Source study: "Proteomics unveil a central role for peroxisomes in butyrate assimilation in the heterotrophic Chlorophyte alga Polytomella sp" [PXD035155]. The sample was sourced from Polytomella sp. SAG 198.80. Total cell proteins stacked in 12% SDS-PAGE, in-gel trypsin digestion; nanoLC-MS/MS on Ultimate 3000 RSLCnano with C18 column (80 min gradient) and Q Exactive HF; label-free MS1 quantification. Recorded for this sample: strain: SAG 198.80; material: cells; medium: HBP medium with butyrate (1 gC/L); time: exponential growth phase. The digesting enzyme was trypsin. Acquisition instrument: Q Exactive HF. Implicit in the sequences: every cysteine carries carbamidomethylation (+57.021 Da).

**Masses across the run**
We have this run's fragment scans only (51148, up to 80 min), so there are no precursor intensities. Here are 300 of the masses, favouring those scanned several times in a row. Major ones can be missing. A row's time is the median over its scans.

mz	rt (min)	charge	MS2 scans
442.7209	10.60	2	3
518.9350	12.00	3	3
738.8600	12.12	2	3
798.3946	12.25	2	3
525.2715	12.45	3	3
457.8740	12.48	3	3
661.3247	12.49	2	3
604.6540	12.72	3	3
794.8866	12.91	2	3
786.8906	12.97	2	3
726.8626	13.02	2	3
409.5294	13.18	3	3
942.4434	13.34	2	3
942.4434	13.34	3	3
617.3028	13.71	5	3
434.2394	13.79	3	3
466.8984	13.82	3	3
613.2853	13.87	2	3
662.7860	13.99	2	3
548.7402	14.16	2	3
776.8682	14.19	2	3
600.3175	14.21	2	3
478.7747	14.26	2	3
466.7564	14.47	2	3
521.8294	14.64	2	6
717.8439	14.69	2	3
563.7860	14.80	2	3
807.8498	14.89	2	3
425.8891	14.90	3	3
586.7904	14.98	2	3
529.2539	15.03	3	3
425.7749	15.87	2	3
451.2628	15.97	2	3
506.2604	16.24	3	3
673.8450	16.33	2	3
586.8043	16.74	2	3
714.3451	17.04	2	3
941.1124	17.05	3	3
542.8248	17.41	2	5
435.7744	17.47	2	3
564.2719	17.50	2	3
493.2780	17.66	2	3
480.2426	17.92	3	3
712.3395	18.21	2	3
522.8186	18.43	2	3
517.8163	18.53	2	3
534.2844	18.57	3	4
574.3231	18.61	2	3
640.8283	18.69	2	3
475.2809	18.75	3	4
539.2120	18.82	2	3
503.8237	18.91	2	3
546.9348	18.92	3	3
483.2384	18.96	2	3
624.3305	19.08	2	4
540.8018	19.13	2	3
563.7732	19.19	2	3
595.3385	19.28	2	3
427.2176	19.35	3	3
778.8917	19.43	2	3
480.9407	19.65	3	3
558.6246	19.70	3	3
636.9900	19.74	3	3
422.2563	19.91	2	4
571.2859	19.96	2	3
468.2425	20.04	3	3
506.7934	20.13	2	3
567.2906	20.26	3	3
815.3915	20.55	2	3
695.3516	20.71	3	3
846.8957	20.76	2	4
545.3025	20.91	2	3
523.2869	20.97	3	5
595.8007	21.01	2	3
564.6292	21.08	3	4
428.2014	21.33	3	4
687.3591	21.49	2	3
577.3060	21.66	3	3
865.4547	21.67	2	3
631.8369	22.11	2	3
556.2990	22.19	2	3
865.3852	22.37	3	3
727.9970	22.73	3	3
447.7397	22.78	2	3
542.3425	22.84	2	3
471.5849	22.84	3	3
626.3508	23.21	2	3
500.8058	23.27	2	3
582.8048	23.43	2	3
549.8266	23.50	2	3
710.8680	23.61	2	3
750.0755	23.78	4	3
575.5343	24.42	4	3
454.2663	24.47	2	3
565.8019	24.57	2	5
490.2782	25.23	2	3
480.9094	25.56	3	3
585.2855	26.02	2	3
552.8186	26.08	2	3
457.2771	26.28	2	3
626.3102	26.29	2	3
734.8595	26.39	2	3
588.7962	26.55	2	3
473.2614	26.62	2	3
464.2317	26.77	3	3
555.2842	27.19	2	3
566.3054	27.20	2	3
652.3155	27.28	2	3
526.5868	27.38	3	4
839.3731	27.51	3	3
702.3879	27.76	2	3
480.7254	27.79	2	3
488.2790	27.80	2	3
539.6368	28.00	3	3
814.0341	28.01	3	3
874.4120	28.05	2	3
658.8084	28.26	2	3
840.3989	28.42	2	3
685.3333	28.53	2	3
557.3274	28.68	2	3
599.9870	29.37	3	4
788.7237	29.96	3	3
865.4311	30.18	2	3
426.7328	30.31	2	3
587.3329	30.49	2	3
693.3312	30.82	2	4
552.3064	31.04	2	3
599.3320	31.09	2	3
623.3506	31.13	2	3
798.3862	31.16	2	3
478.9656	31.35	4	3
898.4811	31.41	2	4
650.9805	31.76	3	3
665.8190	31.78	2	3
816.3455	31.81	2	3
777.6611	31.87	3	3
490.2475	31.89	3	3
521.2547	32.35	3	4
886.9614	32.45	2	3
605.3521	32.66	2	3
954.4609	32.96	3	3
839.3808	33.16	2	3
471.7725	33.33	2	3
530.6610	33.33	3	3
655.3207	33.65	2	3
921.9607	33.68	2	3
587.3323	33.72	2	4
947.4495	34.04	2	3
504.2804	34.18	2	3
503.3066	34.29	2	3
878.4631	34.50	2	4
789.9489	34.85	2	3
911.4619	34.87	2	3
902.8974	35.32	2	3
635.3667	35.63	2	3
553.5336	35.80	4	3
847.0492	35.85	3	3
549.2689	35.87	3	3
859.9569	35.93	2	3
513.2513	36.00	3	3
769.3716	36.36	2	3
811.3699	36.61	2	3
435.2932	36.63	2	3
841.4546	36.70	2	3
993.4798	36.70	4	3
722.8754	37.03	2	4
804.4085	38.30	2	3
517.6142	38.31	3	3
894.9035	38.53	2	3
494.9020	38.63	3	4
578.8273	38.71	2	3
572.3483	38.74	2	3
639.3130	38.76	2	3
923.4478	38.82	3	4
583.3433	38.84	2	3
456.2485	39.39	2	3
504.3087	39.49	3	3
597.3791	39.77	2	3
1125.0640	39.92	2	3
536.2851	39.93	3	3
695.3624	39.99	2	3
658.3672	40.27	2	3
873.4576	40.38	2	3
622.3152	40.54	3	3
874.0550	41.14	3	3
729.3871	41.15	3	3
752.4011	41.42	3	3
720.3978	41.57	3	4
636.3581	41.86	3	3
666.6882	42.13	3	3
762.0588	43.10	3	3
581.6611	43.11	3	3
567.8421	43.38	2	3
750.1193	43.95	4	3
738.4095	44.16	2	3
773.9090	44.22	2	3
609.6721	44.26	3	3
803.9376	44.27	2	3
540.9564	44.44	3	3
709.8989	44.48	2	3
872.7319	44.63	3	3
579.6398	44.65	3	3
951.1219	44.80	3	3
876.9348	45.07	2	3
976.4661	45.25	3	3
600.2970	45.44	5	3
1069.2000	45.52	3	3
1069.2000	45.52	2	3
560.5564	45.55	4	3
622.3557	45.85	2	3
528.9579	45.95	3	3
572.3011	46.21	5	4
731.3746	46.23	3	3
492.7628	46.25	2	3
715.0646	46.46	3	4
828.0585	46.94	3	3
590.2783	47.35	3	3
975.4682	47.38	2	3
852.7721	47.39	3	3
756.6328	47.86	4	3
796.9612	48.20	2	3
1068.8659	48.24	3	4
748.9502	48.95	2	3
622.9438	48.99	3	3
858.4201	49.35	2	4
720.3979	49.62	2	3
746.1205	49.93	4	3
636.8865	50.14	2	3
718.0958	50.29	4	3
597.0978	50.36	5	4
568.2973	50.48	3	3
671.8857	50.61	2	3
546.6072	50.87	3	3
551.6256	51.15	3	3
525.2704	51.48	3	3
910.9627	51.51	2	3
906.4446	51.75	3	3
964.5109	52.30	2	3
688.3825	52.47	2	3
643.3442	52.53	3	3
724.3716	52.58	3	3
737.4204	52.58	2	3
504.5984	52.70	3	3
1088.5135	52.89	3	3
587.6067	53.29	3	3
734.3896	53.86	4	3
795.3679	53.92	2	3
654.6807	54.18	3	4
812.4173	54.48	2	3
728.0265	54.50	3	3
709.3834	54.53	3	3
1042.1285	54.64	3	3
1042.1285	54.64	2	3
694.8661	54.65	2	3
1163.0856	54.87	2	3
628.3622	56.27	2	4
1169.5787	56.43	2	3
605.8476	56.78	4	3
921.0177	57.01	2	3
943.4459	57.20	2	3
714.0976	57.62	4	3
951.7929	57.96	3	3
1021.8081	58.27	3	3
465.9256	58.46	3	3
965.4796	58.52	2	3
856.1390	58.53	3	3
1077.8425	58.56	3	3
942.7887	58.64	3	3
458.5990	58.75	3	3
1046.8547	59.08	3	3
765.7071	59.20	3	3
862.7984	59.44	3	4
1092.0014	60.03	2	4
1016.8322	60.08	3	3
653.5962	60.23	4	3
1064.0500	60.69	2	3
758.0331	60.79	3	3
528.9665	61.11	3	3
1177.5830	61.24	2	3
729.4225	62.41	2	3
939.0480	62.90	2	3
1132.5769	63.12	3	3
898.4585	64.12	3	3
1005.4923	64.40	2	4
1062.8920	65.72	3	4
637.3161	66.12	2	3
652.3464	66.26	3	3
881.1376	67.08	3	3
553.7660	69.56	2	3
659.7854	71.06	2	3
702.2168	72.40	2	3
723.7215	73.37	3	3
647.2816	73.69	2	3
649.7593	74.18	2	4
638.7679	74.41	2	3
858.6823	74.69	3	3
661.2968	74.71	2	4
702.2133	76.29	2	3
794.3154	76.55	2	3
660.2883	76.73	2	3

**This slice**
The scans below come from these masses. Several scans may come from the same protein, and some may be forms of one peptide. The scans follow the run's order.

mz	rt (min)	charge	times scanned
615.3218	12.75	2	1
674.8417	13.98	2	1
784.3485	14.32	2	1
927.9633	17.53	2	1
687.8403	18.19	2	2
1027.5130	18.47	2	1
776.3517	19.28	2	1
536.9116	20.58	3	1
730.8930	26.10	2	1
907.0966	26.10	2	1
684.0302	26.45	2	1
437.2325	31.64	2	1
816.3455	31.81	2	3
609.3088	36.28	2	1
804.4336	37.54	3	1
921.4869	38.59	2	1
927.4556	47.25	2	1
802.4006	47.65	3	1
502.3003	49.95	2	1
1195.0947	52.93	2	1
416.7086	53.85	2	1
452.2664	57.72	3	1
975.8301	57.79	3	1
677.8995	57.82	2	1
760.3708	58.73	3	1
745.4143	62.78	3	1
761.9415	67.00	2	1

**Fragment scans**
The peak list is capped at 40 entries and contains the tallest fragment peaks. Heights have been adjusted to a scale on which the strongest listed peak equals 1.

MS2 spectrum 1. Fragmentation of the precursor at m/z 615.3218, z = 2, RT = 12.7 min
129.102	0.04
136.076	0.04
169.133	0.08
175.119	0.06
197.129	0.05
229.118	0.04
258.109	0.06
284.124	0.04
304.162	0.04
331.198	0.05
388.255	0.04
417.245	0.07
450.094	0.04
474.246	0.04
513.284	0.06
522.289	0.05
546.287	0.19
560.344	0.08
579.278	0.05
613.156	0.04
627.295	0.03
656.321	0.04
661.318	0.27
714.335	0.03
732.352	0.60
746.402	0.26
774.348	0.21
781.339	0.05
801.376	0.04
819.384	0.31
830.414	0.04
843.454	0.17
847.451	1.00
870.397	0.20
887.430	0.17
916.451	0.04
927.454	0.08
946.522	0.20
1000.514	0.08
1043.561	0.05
Candidate sequences: {"ADPVTGETALQK": "almost certain"}
From: WW domain-containing protein (PPAR00522_LOCUS7118, A0A7S0UVU5, Polytomella parva)
Annotation:
388.255,y3
560.344,y5
746.402,y7
847.451,y8
946.522,y9
1043.561,y10
522.289,y10 2+
284.124,b3
129.102,y1-H2O
830.414,y8-NH3
513.284,y10-H2O 2+

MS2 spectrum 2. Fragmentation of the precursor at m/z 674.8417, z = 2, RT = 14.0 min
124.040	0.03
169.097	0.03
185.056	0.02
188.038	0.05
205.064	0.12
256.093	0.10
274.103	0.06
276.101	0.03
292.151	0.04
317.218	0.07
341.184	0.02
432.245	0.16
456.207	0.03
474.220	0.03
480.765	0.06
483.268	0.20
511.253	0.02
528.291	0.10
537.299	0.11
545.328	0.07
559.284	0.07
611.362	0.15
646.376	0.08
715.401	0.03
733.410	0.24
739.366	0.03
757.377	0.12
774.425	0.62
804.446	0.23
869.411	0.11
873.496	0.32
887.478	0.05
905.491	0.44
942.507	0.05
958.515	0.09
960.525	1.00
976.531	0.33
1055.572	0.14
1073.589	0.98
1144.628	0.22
Candidate sequences: {"GM[Oxidation]APATASTLN[Deamidated]GLK": "almost certain"}
From: Mitochondrial ATP synthase subunit ASA6 (PPAR00522_LOCUS7081, E6PBK8, Polytomella parva)
Annotation:
317.218,y3
432.245,y4
545.328,y5
646.376,y6
733.410,y7
804.446,y8
905.491,y9
976.531,y10
1073.589,y11
537.299,y11 2+
1144.628,y12
205.064,b2
276.101,b3
715.401,y7-H2O
887.478,y9-H2O
958.515,y10-H2O
1055.572,y11-H2O
528.291,y11-H2O 2+
169.097,int. AP
341.184,int. APAT

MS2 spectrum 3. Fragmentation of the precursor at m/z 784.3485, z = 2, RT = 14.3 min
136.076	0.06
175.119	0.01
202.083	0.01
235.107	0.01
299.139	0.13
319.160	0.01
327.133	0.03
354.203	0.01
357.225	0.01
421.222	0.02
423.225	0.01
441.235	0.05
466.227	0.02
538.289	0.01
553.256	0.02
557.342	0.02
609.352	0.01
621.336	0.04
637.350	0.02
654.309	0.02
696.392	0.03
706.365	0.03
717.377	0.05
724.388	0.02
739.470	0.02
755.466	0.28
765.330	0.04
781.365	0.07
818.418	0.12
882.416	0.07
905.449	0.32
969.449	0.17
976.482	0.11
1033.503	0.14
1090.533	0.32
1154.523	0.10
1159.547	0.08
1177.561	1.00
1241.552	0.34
Candidate sequences: {"YYSGGASTCSIVM[Oxidation]R": "almost certain"}
From: Fructose-bisphosphatase (PPAR00522_LOCUS13262, A0A7S0V5S2, Polytomella parva)
Annotation:
175.119,y1
421.222,y3
621.336,y5
781.365,y6
882.416,y7
969.449,y8
1154.523,y11
1241.552,y12
327.133,b2
357.225,y3-CH4SO
557.342,y5-CH4SO
818.418,y7-CH4SO
905.449,y8-CH4SO
976.482,y9-CH4SO
1033.503,y10-CH4SO
1090.533,y11-CH4SO
1177.561,y12-CH4SO
299.139,a2
202.083,int. SGG
136.076,Y immonium

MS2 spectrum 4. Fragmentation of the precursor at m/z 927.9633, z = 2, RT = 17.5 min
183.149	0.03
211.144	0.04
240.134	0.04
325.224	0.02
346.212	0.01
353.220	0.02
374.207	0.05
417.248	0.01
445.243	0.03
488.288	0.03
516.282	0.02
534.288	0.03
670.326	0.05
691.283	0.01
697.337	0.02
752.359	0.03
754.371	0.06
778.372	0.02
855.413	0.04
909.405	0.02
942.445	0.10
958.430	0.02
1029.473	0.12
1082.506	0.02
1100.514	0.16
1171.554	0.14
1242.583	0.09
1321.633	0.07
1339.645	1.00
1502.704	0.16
Candidate sequences: {"AAPIYPAAASSTGYSTQAK": "almost certain"}
From: Mitochondrial ATP synthase subunit ASA6 (PPAR00522_LOCUS7081, E6PBK8, Polytomella parva)
Annotation:
346.212,y3
534.288,y5
754.371,y7
855.413,y8
942.445,y9
1029.473,y10
1100.514,y11
1171.554,y12
1242.583,y13
1339.645,y14
670.326,y14 2+
1502.704,y15
240.134,b3
353.220,b4
516.282,b5
1321.633,b14
1082.506,y11-H2O
325.224,a4
488.288,a5
183.149,int. PI-CO
211.144,int. PI
374.207,int. PIY
445.243,int. APIY

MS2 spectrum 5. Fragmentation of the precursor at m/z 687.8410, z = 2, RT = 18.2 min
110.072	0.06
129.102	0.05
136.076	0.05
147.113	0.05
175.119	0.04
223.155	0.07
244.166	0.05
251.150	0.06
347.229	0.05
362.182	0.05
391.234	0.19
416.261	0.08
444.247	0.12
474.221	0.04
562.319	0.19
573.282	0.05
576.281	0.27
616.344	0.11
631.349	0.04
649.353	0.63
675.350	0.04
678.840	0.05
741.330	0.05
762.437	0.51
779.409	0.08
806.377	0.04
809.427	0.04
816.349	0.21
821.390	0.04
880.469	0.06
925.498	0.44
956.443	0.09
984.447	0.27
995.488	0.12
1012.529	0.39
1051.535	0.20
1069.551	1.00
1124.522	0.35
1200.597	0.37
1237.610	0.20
Candidate sequences: {"HLEDTYGPAPFK": "almost certain"}
From: Uncharacterized protein (PPAR00522_LOCUS2278, A0A7S0UR26, Polytomella parva)
Annotation:
147.113,y1
391.234,y3
616.344,y6
779.409,y7
880.469,y8
995.488,y9
1124.522,y10
1237.610,y11
251.150,b2
816.349,b7
984.447,b9
129.102,y1-H2O
362.182,b3-H2O
741.330,b6-H2O
223.155,a2
956.443,a9
678.840,precursor-H2O 2+
110.072,H immonium
136.076,Y immonium

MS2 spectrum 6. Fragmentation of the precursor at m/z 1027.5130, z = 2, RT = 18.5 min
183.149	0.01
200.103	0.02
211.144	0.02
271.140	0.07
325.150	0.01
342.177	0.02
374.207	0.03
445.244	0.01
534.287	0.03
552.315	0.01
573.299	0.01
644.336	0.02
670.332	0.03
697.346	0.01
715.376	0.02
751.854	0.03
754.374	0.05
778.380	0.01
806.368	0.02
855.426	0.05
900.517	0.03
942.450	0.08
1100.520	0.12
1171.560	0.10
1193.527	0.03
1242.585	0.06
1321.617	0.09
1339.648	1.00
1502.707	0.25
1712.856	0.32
Against scan 4, this peptide measures about 199.10 Da heavier. Shared peaks include scan 4's y8, y9, y11, y12, y13, y14, y14 2+ and y15. Moved by the same mass: that scan's b4 to 552.315 (b6 here), b5 to 715.376 (b7 here).
Candidate sequences: {"AQAAPIYPAAASSTGYSTQAK": "almost certain"}
From: Mitochondrial ATP synthase subunit ASA6 (PPAR00522_LOCUS7081, E6PBK8, Polytomella parva)
Annotation:
534.287,y5
697.346,y6
754.374,y7
855.426,y8
942.450,y9
1100.520,y11
1171.560,y12
1242.585,y13
1339.648,y14
670.332,y14 2+
1502.707,y15
751.854,y15 2+
1712.856,y17
200.103,b2
271.140,b3
342.177,b4
552.315,b6
715.376,b7
325.150,b4-NH3
183.149,int. PI-CO
211.144,int. PI
374.207,int. PIY
445.244,int. APIY

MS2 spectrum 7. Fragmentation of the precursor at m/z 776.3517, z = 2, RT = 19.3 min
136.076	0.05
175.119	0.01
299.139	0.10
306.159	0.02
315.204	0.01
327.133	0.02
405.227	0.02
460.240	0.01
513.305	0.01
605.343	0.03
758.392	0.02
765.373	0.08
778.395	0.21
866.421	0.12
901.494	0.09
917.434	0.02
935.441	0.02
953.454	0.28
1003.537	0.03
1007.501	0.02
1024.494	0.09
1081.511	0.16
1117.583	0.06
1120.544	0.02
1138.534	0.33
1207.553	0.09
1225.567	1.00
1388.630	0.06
Relative to scan 3, this peptide measures about 15.99 Da lighter. Recurring here: scan 3's b2 and y1. Shifted by that mass: scan 3's y3 to 405.227, y5 to 605.343, y6 to 765.373, y7 to 866.421, y8 to 953.454.
Candidate sequences: {"YYSGGASTCSIVMR": "almost certain"}
From: Fructose-bisphosphatase (PPAR00522_LOCUS13262, A0A7S0V5S2, Polytomella parva)
Annotation:
175.119,y1
306.159,y2
405.227,y3
605.343,y5
765.373,y6
866.421,y7
953.454,y8
1024.494,y9
1081.511,y10
1138.534,y11
1225.567,y12
1388.630,y13
327.133,b2
935.441,y8-H2O
1207.553,y12-H2O
299.139,a2
136.076,Y immonium

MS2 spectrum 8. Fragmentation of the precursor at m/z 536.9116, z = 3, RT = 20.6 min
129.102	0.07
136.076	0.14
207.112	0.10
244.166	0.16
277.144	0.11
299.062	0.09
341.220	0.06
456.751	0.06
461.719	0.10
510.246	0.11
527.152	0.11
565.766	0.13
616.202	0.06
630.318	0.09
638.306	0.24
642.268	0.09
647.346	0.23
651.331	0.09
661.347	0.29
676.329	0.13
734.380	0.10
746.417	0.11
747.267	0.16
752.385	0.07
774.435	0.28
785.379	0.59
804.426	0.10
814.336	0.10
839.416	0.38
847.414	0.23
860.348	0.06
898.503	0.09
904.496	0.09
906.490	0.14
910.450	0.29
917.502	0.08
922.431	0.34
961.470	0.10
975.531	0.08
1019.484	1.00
Candidate sequences: {"TTGSDQPHFYNWR": "highly likely"}
From: WW domain-containing protein (PPAR00522_LOCUS7118, A0A7S0UVU5, Polytomella parva)
Annotation:
638.306,y4
785.379,y5
922.431,y6
461.719,y6 2+
1019.484,y7
510.246,y7 2+
565.766,y8-NH3 2+
136.076,Y immonium

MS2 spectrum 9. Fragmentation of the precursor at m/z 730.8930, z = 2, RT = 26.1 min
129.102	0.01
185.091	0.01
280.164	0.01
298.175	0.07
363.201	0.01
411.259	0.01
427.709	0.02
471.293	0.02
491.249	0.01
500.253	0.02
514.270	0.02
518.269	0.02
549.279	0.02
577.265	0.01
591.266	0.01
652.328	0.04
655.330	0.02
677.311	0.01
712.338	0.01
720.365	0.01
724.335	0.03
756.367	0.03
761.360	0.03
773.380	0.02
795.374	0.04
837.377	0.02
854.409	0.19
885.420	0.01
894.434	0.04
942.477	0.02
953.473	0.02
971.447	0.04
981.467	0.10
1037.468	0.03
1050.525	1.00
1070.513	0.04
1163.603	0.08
Candidate sequences: {"SPLLPVPNEGGAPGR": "highly likely"}
From: C2 Aida-type domain-containing protein (PPAR00522_LOCUS1287, A0A7S0UKK5, Polytomella parva)
Annotation:
514.270,y6
854.409,y9
427.709,y9 2+
953.473,y10
1050.525,y11
1163.603,y12
185.091,b2
298.175,b3
411.259,b4
837.377,y9-NH3
280.164,b3-H2O

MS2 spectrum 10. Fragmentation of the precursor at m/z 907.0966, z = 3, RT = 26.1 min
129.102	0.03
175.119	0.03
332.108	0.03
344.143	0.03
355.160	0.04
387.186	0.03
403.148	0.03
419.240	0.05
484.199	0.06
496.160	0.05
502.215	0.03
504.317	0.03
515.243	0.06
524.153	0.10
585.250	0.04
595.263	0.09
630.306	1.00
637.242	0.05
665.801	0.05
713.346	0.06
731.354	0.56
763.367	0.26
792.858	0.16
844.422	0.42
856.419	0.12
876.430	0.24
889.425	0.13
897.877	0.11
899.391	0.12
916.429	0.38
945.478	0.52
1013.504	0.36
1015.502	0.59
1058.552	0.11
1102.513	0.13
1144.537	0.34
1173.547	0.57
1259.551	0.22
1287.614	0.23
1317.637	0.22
Candidate sequences: {"KIAESNSDAVEDASEDLTLTPQEEK": "highly likely"}
From: Uncharacterized protein (PPAR00522_LOCUS2278, A0A7S0UR26, Polytomella parva)
Annotation:
630.306,y5
731.354,y6
844.422,y7
945.478,y8
1058.552,y9
916.429,b9
1015.502,b10
1144.537,b11
1259.551,b12
665.801,b13 2+
129.102,y1-H2O
387.186,y3-H2O
515.243,y4-H2O
713.346,b7-NH3
899.391,b9-NH3
332.108,int. SED
344.143,int. VED
355.160,int. PQE
484.199,int. PQEE

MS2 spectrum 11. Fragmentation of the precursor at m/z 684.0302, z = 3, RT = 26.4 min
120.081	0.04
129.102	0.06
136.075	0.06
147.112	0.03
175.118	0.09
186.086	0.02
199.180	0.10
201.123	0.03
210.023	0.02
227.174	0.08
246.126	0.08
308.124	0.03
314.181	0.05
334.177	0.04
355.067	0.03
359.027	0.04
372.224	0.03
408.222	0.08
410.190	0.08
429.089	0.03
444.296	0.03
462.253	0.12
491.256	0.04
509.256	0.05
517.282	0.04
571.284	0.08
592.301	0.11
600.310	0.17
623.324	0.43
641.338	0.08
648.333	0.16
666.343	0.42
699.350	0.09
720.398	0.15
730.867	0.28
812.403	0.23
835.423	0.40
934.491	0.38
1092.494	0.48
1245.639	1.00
Candidate sequences: {"LLLSYGASPDVVDKTGSTAR": "almost certain"}
From: WW domain-containing protein (PPAR00522_LOCUS7118, A0A7S0UVU5, Polytomella parva)
Annotation:
175.118,y1
491.256,y5
592.301,y6
720.398,y7
835.423,y8
934.491,y9
517.282,y10 2+
1245.639,y12
623.324,y12 2+
730.867,y15 2+
812.403,y16 2+
227.174,b2
199.180,a2
201.123,int. LS
308.124,int. SYG
136.075,Y immonium

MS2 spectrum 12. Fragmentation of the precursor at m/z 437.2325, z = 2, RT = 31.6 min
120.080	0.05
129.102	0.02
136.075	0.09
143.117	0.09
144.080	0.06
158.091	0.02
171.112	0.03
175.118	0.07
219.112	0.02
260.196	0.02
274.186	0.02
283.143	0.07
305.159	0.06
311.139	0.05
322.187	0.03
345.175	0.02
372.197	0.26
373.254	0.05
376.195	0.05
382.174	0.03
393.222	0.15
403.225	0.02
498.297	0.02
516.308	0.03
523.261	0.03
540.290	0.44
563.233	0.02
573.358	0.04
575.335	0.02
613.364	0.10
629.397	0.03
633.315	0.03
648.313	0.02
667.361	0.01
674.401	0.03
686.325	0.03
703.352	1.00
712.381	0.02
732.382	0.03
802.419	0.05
Candidate sequences: {"AVYFAFR": "almost certain"}
From: Mitochondrial ATP synthase subunit ASA6 (PPAR00522_LOCUS7081, E6PBK8, Polytomella parva)
Annotation:
175.118,y1
322.187,y2
393.222,y3
540.290,y4
703.352,y5
802.419,y6
171.112,b2
158.091,y1-NH3
305.159,y2-NH3
376.195,y3-NH3
523.261,y4-NH3
686.325,y5-NH3
143.117,a2
219.112,int. FA
283.143,int. YF-CO
311.139,int. YF
382.174,int. YFA
120.080,F immonium
136.075,Y immonium

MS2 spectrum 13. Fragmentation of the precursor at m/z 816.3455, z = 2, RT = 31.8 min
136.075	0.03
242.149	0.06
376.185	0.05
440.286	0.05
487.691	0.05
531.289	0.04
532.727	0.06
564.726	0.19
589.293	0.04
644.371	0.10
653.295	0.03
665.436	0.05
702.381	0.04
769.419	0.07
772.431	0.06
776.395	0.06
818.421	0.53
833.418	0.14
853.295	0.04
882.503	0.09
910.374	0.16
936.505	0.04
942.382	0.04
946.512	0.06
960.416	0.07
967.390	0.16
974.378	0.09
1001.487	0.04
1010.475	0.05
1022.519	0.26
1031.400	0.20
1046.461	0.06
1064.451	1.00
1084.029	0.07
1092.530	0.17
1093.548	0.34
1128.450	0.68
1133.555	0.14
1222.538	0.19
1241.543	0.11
Candidate sequences: {"GALFDPGPCMYM[Oxidation]EK": "more likely than not", "GALFDPGPCM[Oxidation]YMEK": "less likely"}
From: Fructose-bisphosphatase (PPAR00522_LOCUS13262, A0A7S0V5S2, Polytomella parva)
Annotation, assuming the first:
974.378,y7
487.691,y7 2+
1031.400,y8
1128.450,y9
564.726,y9 2+
242.149,b3
653.295,y5-CH4SO
910.374,y7-CH4SO
1064.451,y9-CH4SO
532.727,y9-CH4SO 2+
376.185,int. LFD
136.075,Y immonium

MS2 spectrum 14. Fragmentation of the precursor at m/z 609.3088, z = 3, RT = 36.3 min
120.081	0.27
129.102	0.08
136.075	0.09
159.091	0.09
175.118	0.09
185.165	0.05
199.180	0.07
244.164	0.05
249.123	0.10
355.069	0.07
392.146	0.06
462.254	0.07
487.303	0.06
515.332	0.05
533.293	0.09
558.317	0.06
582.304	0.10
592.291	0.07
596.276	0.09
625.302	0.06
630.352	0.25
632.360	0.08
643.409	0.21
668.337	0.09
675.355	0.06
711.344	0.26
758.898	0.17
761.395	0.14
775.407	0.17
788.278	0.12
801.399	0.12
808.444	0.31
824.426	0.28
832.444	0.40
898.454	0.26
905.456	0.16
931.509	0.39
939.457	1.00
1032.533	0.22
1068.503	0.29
Candidate sequences: unassigned
A peptide near this m/z would explain some peaks: WTVAEVAESVK, 2+, precursor 609.82. Ions: y4 462.254, y5 533.293, y6 632.360, y8 832.444, y9 931.509

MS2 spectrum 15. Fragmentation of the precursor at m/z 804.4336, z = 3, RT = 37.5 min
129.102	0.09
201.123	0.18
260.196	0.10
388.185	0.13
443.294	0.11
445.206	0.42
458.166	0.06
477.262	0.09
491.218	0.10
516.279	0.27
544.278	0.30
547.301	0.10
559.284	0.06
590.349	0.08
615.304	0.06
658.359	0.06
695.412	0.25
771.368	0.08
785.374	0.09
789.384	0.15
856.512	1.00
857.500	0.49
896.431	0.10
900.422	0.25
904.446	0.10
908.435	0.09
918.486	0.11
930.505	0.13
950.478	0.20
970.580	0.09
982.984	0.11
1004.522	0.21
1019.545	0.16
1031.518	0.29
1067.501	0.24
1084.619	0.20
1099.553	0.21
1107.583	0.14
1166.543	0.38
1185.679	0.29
Candidate sequences: {"DIGTAGFKPNPQTNLGPILASTAK": "highly likely"}
From: aspartyl aminopeptidase (PPAR00522_LOCUS1995, A0A7S0YAC3, Polytomella parva)
Annotation:
477.262,y5
590.349,y6
857.500,y9
970.580,y10
1084.619,y11
1185.679,y12
129.102,y1-H2O
1004.522,y20-NH3 2+
201.123,a2

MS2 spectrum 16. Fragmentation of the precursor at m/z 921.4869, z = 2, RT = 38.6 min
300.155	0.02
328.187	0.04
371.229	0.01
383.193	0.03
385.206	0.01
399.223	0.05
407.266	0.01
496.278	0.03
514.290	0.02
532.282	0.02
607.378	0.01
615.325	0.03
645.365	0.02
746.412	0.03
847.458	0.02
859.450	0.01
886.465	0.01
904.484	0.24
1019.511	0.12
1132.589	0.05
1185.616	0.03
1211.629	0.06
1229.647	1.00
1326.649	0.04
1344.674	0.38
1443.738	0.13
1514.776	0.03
Candidate sequences: {"VDIAVDPLDGTTLTAQGR": "almost certain"}
From: Fructose-bisphosphatase (PPAR00522_LOCUS13262, A0A7S0V5S2, Polytomella parva)
Annotation:
532.282,y5
645.365,y6
746.412,y7
847.458,y8
904.484,y9
1019.511,y10
1132.589,y11
1229.647,y12
615.325,y12 2+
1344.674,y13
1443.738,y14
1514.776,y15
328.187,b3
399.223,b4
886.465,y9-H2O
1211.629,y12-H2O
1326.649,y13-H2O
371.229,a4
300.155,int. DIA
383.193,int. AVDP

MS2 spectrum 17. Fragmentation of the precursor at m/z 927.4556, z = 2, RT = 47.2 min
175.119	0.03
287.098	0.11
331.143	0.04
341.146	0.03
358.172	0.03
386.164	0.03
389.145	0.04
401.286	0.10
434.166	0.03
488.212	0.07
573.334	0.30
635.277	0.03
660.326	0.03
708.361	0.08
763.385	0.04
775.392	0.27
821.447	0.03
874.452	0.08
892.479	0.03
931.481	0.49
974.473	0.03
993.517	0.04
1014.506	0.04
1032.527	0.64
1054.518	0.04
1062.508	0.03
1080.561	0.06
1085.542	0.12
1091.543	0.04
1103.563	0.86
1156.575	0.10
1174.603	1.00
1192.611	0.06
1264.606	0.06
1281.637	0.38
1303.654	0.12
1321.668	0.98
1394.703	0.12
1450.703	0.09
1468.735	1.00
Candidate sequences: {"GNDVFFAATGVSDGDLLR": "almost certain"}
From: Fructose-bisphosphatase (PPAR00522_LOCUS13262, A0A7S0V5S2, Polytomella parva)
Annotation:
175.119,y1
401.286,y3
573.334,y5
775.392,y7
874.452,y8
931.481,y9
1032.527,y10
1103.563,y11
1174.603,y12
1321.668,y13
1468.735,y14
287.098,b3
386.164,b4
1303.654,y13-H2O
358.172,a4

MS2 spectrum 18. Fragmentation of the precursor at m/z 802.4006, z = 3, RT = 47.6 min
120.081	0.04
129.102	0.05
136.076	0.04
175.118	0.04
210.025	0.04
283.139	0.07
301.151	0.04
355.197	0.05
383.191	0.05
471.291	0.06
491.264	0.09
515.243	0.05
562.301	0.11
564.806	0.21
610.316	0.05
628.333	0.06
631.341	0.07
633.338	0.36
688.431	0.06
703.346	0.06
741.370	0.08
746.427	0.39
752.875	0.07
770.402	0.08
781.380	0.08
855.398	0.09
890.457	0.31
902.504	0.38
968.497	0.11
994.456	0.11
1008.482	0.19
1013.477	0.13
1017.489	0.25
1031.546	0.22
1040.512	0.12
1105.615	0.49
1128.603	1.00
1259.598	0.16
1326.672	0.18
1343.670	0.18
Candidate sequences: {"AGTAVDIMM[Oxidation]GVGGTPEGVIAACALK": "about even", "AGTAVDIM[Oxidation]MGVGGTPEGVIAACALK": "less likely"}
From: Fructose-bisphosphatase (PPAR00522_LOCUS13262, A0A7S0V5S2, Polytomella parva)
Annotation, assuming the first:
491.264,y4
562.301,y5
633.338,y6
746.427,y7
902.504,y9
1031.546,y10
1128.603,y11
564.806,y11 2+
301.151,b4
515.243,b6
628.333,b7
129.102,y1-H2O
1326.672,y14-NH3
283.139,b4-H2O
610.316,b7-H2O
741.370,b8-H2O
1259.598,b14-H2O
383.191,int. PEGV

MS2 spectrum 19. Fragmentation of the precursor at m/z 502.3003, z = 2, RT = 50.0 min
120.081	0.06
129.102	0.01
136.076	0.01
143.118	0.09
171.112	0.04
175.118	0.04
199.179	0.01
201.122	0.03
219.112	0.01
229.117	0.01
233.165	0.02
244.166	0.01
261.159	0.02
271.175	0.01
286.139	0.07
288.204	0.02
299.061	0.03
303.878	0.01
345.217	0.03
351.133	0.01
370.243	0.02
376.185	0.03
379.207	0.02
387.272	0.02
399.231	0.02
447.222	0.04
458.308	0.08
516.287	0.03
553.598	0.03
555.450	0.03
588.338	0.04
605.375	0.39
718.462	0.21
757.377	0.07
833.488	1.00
Candidate sequences: {"AVDIFAVLR": "almost certain"}
From: ESF1 RRM domain-containing protein (PPAR00522_LOCUS10389, A0A7S0YFU7, Polytomella parva)
Annotation:
175.118,y1
288.204,y2
387.272,y3
458.308,y4
605.375,y5
718.462,y6
833.488,y7
171.112,b2
286.139,b3
399.231,b4
271.175,y2-NH3
370.243,y3-NH3
143.118,a2
201.122,int. DI-CO
219.112,int. FA
229.117,int. DI
233.165,int. IF-CO
261.159,int. IF
376.185,int. DIF
447.222,int. DIFA
120.081,F immonium

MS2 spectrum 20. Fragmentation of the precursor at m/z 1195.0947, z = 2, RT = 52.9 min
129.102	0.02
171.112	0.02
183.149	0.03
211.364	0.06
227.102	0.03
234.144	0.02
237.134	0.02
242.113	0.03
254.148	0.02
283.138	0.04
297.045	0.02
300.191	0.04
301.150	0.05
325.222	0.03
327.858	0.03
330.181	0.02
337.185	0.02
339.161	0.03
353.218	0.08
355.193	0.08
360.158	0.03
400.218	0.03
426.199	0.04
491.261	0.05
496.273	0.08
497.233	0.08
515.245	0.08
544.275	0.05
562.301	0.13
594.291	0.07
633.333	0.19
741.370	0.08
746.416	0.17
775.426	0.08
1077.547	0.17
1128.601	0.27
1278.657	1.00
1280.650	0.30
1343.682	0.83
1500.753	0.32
Candidate sequences: {"AGTAVDIMMGVGGTPEGVIAACALK": "highly likely"}
From: Fructose-bisphosphatase (PPAR00522_LOCUS13262, A0A7S0V5S2, Polytomella parva)
Annotation:
491.261,y4
562.301,y5
633.333,y6
746.416,y7
1128.601,y11
1343.682,y14
301.150,b4
400.218,b5
515.245,b6
129.102,y1-H2O
283.138,b4-H2O
497.233,b6-H2O
741.370,b8-H2O
171.112,int. AV
227.102,int. PE
360.158,int. DIM
496.273,int. PEGVI

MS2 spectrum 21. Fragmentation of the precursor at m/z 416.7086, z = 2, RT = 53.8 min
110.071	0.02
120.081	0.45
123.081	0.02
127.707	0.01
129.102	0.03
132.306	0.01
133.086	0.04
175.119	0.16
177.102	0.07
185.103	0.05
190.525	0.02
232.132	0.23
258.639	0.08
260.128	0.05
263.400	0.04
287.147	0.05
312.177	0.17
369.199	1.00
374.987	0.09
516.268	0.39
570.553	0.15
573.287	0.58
Candidate sequences: no peptide assigned

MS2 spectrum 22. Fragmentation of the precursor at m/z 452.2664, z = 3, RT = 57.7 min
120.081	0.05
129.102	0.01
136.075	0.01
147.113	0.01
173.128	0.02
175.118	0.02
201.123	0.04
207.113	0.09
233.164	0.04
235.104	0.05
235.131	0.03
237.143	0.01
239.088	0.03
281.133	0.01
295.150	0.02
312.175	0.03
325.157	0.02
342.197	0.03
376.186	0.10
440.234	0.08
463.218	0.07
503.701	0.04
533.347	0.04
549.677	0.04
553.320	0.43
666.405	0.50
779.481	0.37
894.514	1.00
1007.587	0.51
Candidate sequences: {"ISFLDILLQHR": "almost certain"}
From: WW domain-containing protein (PPAR00522_LOCUS7118, A0A7S0UVU5, Polytomella parva)
Annotation:
175.118,y1
312.175,y2
440.234,y3
553.320,y4
666.405,y5
779.481,y6
894.514,y7
1007.587,y8
201.123,b2
295.150,y2-NH3
173.128,a2
207.113,int. SF-CO
235.104,int. SF
376.186,int. FLD
463.218,int. SFLD
120.081,F immonium

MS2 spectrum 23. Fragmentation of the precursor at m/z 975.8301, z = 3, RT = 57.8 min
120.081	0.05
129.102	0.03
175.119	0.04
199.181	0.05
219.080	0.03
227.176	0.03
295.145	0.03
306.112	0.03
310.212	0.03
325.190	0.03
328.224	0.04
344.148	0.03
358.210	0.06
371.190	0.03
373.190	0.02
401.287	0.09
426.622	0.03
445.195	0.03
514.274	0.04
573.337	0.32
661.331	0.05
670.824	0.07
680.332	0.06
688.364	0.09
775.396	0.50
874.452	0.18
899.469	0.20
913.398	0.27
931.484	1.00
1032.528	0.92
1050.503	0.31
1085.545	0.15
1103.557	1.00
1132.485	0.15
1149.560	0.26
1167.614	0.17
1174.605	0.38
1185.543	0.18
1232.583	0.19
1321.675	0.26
Against scan 17, the neutral mass is about 1071.57 Da heavier. Recurring here: scan 17's y3, y5, y7, y9, y10, y11, y12 and y13.
Candidate sequences: {"ILTIDDLCKGNDVFFAATGVSDGDLLR": "almost certain"}
From: Fructose-bisphosphatase (PPAR00522_LOCUS13262, A0A7S0V5S2, Polytomella parva)
Annotation:
175.119,y1
401.287,y3
573.337,y5
688.364,y6
775.396,y7
931.484,y9
1032.528,y10
1103.557,y11
1174.605,y12
1321.675,y13
227.176,b2
328.224,b3
310.212,b3-H2O
670.824,b12-H2O 2+
199.181,a2
295.145,int. FF
344.148,int. IDD
445.195,int. TIDD
120.081,F immonium

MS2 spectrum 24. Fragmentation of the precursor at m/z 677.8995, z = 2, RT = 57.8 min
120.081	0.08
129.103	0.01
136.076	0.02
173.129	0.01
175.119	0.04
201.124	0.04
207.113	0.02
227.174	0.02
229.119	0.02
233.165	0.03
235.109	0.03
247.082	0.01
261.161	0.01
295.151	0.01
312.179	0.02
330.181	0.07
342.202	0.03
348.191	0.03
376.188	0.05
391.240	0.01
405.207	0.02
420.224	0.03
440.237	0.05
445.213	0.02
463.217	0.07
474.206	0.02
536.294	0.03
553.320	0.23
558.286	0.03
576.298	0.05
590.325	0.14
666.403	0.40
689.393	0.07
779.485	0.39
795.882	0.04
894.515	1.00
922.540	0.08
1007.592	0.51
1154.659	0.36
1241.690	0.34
The same neutral mass as scan 22, in a different charge state and at about the same time. Shared peaks include scan 22's y1, y2, y3, y4, y5, y6, y7 and y8.
Candidate sequences: {"ISFLDILLQHR": "almost certain"}
From: WW domain-containing protein (PPAR00522_LOCUS7118, A0A7S0UVU5, Polytomella parva)
Annotation:
175.119,y1
312.179,y2
440.237,y3
553.320,y4
666.403,y5
779.485,y6
894.515,y7
1007.592,y8
1154.659,y9
1241.690,y10
201.124,b2
348.191,b3
576.298,b5
689.393,b6
295.151,y2-NH3
536.294,y4-NH3
330.181,b3-H2O
558.286,b5-H2O
173.129,a2
207.113,int. SF-CO
227.174,int. IL
229.119,int. LD
233.165,int. FL-CO
235.109,int. SF
261.161,int. FL
342.202,int. LDI
376.188,int. FLD
463.217,int. SFLD
120.081,F immonium

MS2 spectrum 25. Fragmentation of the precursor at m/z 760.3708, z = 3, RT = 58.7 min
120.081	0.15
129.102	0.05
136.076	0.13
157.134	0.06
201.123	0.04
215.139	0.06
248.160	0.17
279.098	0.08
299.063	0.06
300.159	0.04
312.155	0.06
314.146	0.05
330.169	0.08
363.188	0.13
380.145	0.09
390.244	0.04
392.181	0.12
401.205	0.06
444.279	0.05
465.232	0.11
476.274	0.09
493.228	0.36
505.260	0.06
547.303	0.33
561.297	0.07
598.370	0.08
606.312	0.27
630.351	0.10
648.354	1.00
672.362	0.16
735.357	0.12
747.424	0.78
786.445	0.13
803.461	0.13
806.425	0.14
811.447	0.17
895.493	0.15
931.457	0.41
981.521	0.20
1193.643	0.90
Candidate sequences: {"LTDYLIEGDYDSFVTALDTK": "almost certain"}
From: WW domain-containing protein (PPAR00522_LOCUS7118, A0A7S0UVU5, Polytomella parva)
Annotation:
248.160,y2
363.188,y3
476.274,y4
547.303,y5
648.354,y6
747.424,y7
981.521,y9
215.139,b2
330.169,b3
493.228,b4
606.312,b5
129.102,y1-H2O
630.351,y6-H2O
312.155,b3-H2O
465.232,a4
201.123,int. VT
279.098,int. DY
380.145,int. TDY
392.181,int. DYL
401.205,int. TALD
120.081,F immonium
136.076,Y immonium

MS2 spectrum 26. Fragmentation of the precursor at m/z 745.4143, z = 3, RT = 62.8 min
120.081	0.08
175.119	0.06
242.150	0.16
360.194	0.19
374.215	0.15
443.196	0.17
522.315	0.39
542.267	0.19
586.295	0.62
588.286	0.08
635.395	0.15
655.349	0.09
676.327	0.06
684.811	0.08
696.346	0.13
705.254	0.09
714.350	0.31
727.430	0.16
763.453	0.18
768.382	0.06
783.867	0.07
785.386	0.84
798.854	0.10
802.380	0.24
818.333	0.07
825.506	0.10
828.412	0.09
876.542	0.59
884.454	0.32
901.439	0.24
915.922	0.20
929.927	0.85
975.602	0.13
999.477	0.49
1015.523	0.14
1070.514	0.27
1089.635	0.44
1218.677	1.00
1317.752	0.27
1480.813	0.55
Candidate sequences: {"LQVAAAAEYVENVLQLPLHR": "almost certain"}
From: C2 Aida-type domain-containing protein (PPAR00522_LOCUS1287, A0A7S0UKK5, Polytomella parva)
Annotation:
175.119,y1
522.315,y4
635.395,y5
763.453,y6
876.542,y7
975.602,y8
1089.635,y9
1218.677,y10
1317.752,y11
1480.813,y12
242.150,b2

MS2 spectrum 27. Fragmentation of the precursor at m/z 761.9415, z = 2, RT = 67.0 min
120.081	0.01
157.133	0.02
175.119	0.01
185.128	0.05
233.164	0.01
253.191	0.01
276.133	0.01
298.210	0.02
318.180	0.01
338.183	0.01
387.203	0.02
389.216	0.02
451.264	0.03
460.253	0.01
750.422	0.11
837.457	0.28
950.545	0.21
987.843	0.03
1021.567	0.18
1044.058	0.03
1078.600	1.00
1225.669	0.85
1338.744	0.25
Candidate sequences: {"IALFGALSWILYR": "almost certain"}
From: Mitochondrial ATP synthase subunit ASA6 (PPAR00522_LOCUS7081, E6PBK8, Polytomella parva)
Annotation:
175.119,y1
338.183,y2
451.264,y3
750.422,y5
837.457,y6
950.545,y7
1021.567,y8
1078.600,y9
1225.669,y10
1338.744,y11
185.128,b2
298.210,b3
157.133,a2
276.133,int. FGA
318.180,int. LFG
387.203,int. LSW
389.216,int. ALFG
120.081,F immonium

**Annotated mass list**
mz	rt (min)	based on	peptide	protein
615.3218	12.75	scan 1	ADPVTGETALQK	WW domain-containing protein (A0A7S0UVU5)
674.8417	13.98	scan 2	GM[Oxidation]APATASTLN[Deamidated]GLK	Mitochondrial ATP synthase subunit ASA6 (E6PBK8)
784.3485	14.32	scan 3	YYSGGASTCSIVM[Oxidation]R	Fructose-bisphosphatase (A0A7S0V5S2)
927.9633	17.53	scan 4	AAPIYPAAASSTGYSTQAK	Mitochondrial ATP synthase subunit ASA6 (E6PBK8)
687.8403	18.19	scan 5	HLEDTYGPAPFK	Uncharacterized protein (A0A7S0UR26)
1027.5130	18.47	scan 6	AQAAPIYPAAASSTGYSTQAK	Mitochondrial ATP synthase subunit ASA6 (E6PBK8)
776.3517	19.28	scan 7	YYSGGASTCSIVMR	Fructose-bisphosphatase (A0A7S0V5S2)
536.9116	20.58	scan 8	TTGSDQPHFYNWR	WW domain-containing protein (A0A7S0UVU5)
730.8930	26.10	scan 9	SPLLPVPNEGGAPGR	C2 Aida-type domain-containing protein (A0A7S0UKK5)
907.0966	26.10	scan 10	KIAESNSDAVEDASEDLTLTPQEEK	Uncharacterized protein (A0A7S0UR26)
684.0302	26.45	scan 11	LLLSYGASPDVVDKTGSTAR	WW domain-containing protein (A0A7S0UVU5)
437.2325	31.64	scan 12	AVYFAFR	Mitochondrial ATP synthase subunit ASA6 (E6PBK8)
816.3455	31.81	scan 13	GALFDPGPCMYM[Oxidation]EK (site uncertain)	Fructose-bisphosphatase (A0A7S0V5S2)
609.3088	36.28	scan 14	unknown	-
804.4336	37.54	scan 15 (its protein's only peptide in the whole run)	DIGTAGFKPNPQTNLGPILASTAK	aspartyl aminopeptidase (A0A7S0YAC3) (rests on one peptide)
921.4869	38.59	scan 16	VDIAVDPLDGTTLTAQGR	Fructose-bisphosphatase (A0A7S0V5S2)
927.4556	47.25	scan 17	GNDVFFAATGVSDGDLLR	Fructose-bisphosphatase (A0A7S0V5S2)
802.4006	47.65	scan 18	AGTAVDIMM[Oxidation]GVGGTPEGVIAACALK (site uncertain)	Fructose-bisphosphatase (A0A7S0V5S2)
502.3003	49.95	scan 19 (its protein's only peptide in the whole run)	AVDIFAVLR	ESF1 RRM domain-containing protein (A0A7S0YFU7) (rests on one peptide)
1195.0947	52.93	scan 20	AGTAVDIMMGVGGTPEGVIAACALK	Fructose-bisphosphatase (A0A7S0V5S2)
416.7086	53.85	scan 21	unknown	-
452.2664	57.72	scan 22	ISFLDILLQHR	WW domain-containing protein (A0A7S0UVU5)
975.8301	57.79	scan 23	ILTIDDLCKGNDVFFAATGVSDGDLLR	Fructose-bisphosphatase (A0A7S0V5S2)
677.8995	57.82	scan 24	ISFLDILLQHR	WW domain-containing protein (A0A7S0UVU5)
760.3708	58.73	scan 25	LTDYLIEGDYDSFVTALDTK	WW domain-containing protein (A0A7S0UVU5)
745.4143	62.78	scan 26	LQVAAAAEYVENVLQLPLHR	C2 Aida-type domain-containing protein (A0A7S0UKK5)
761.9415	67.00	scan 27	IALFGALSWILYR	Mitochondrial ATP synthase subunit ASA6 (E6PBK8)

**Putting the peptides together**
- Scans 1, 8, 11, 22, 24 and 25: 5 peptides of WW domain-containing protein (PPAR00522_LOCUS7118, A0A7S0UVU5, Polytomella parva). These scans cover residues 42-61, 85-95, 101-112, 124-143 and 255-267 of its 382 residues.
- Scans 2, 4, 6, 12 and 27: 5 peptides of Mitochondrial ATP synthase subunit ASA6 (PPAR00522_LOCUS7081, E6PBK8, Polytomella parva). These scans cover residues 56-89 and 124-144 of its 151 residues.
- Scans 3, 7, 13, 16, 17, 18, 20 and 23: 6 peptides of Fructose-bisphosphatase (PPAR00522_LOCUS13262, A0A7S0V5S2, Polytomella parva). These scans cover residues 55-72, 85-98, 175-199, 230-256 and 260-273 of its 312 residues.
- Scans 5 and 10: 2 peptides of Uncharacterized protein (PPAR00522_LOCUS2278, A0A7S0UR26, Polytomella parva). These scans cover residues 93-117 and 211-222 of its 225 residues.
- Scans 9 and 26: 2 peptides of C2 Aida-type domain-containing protein (PPAR00522_LOCUS1287, A0A7S0UKK5, Polytomella parva). These scans cover residues 34-53 and 210-224 of its 362 residues.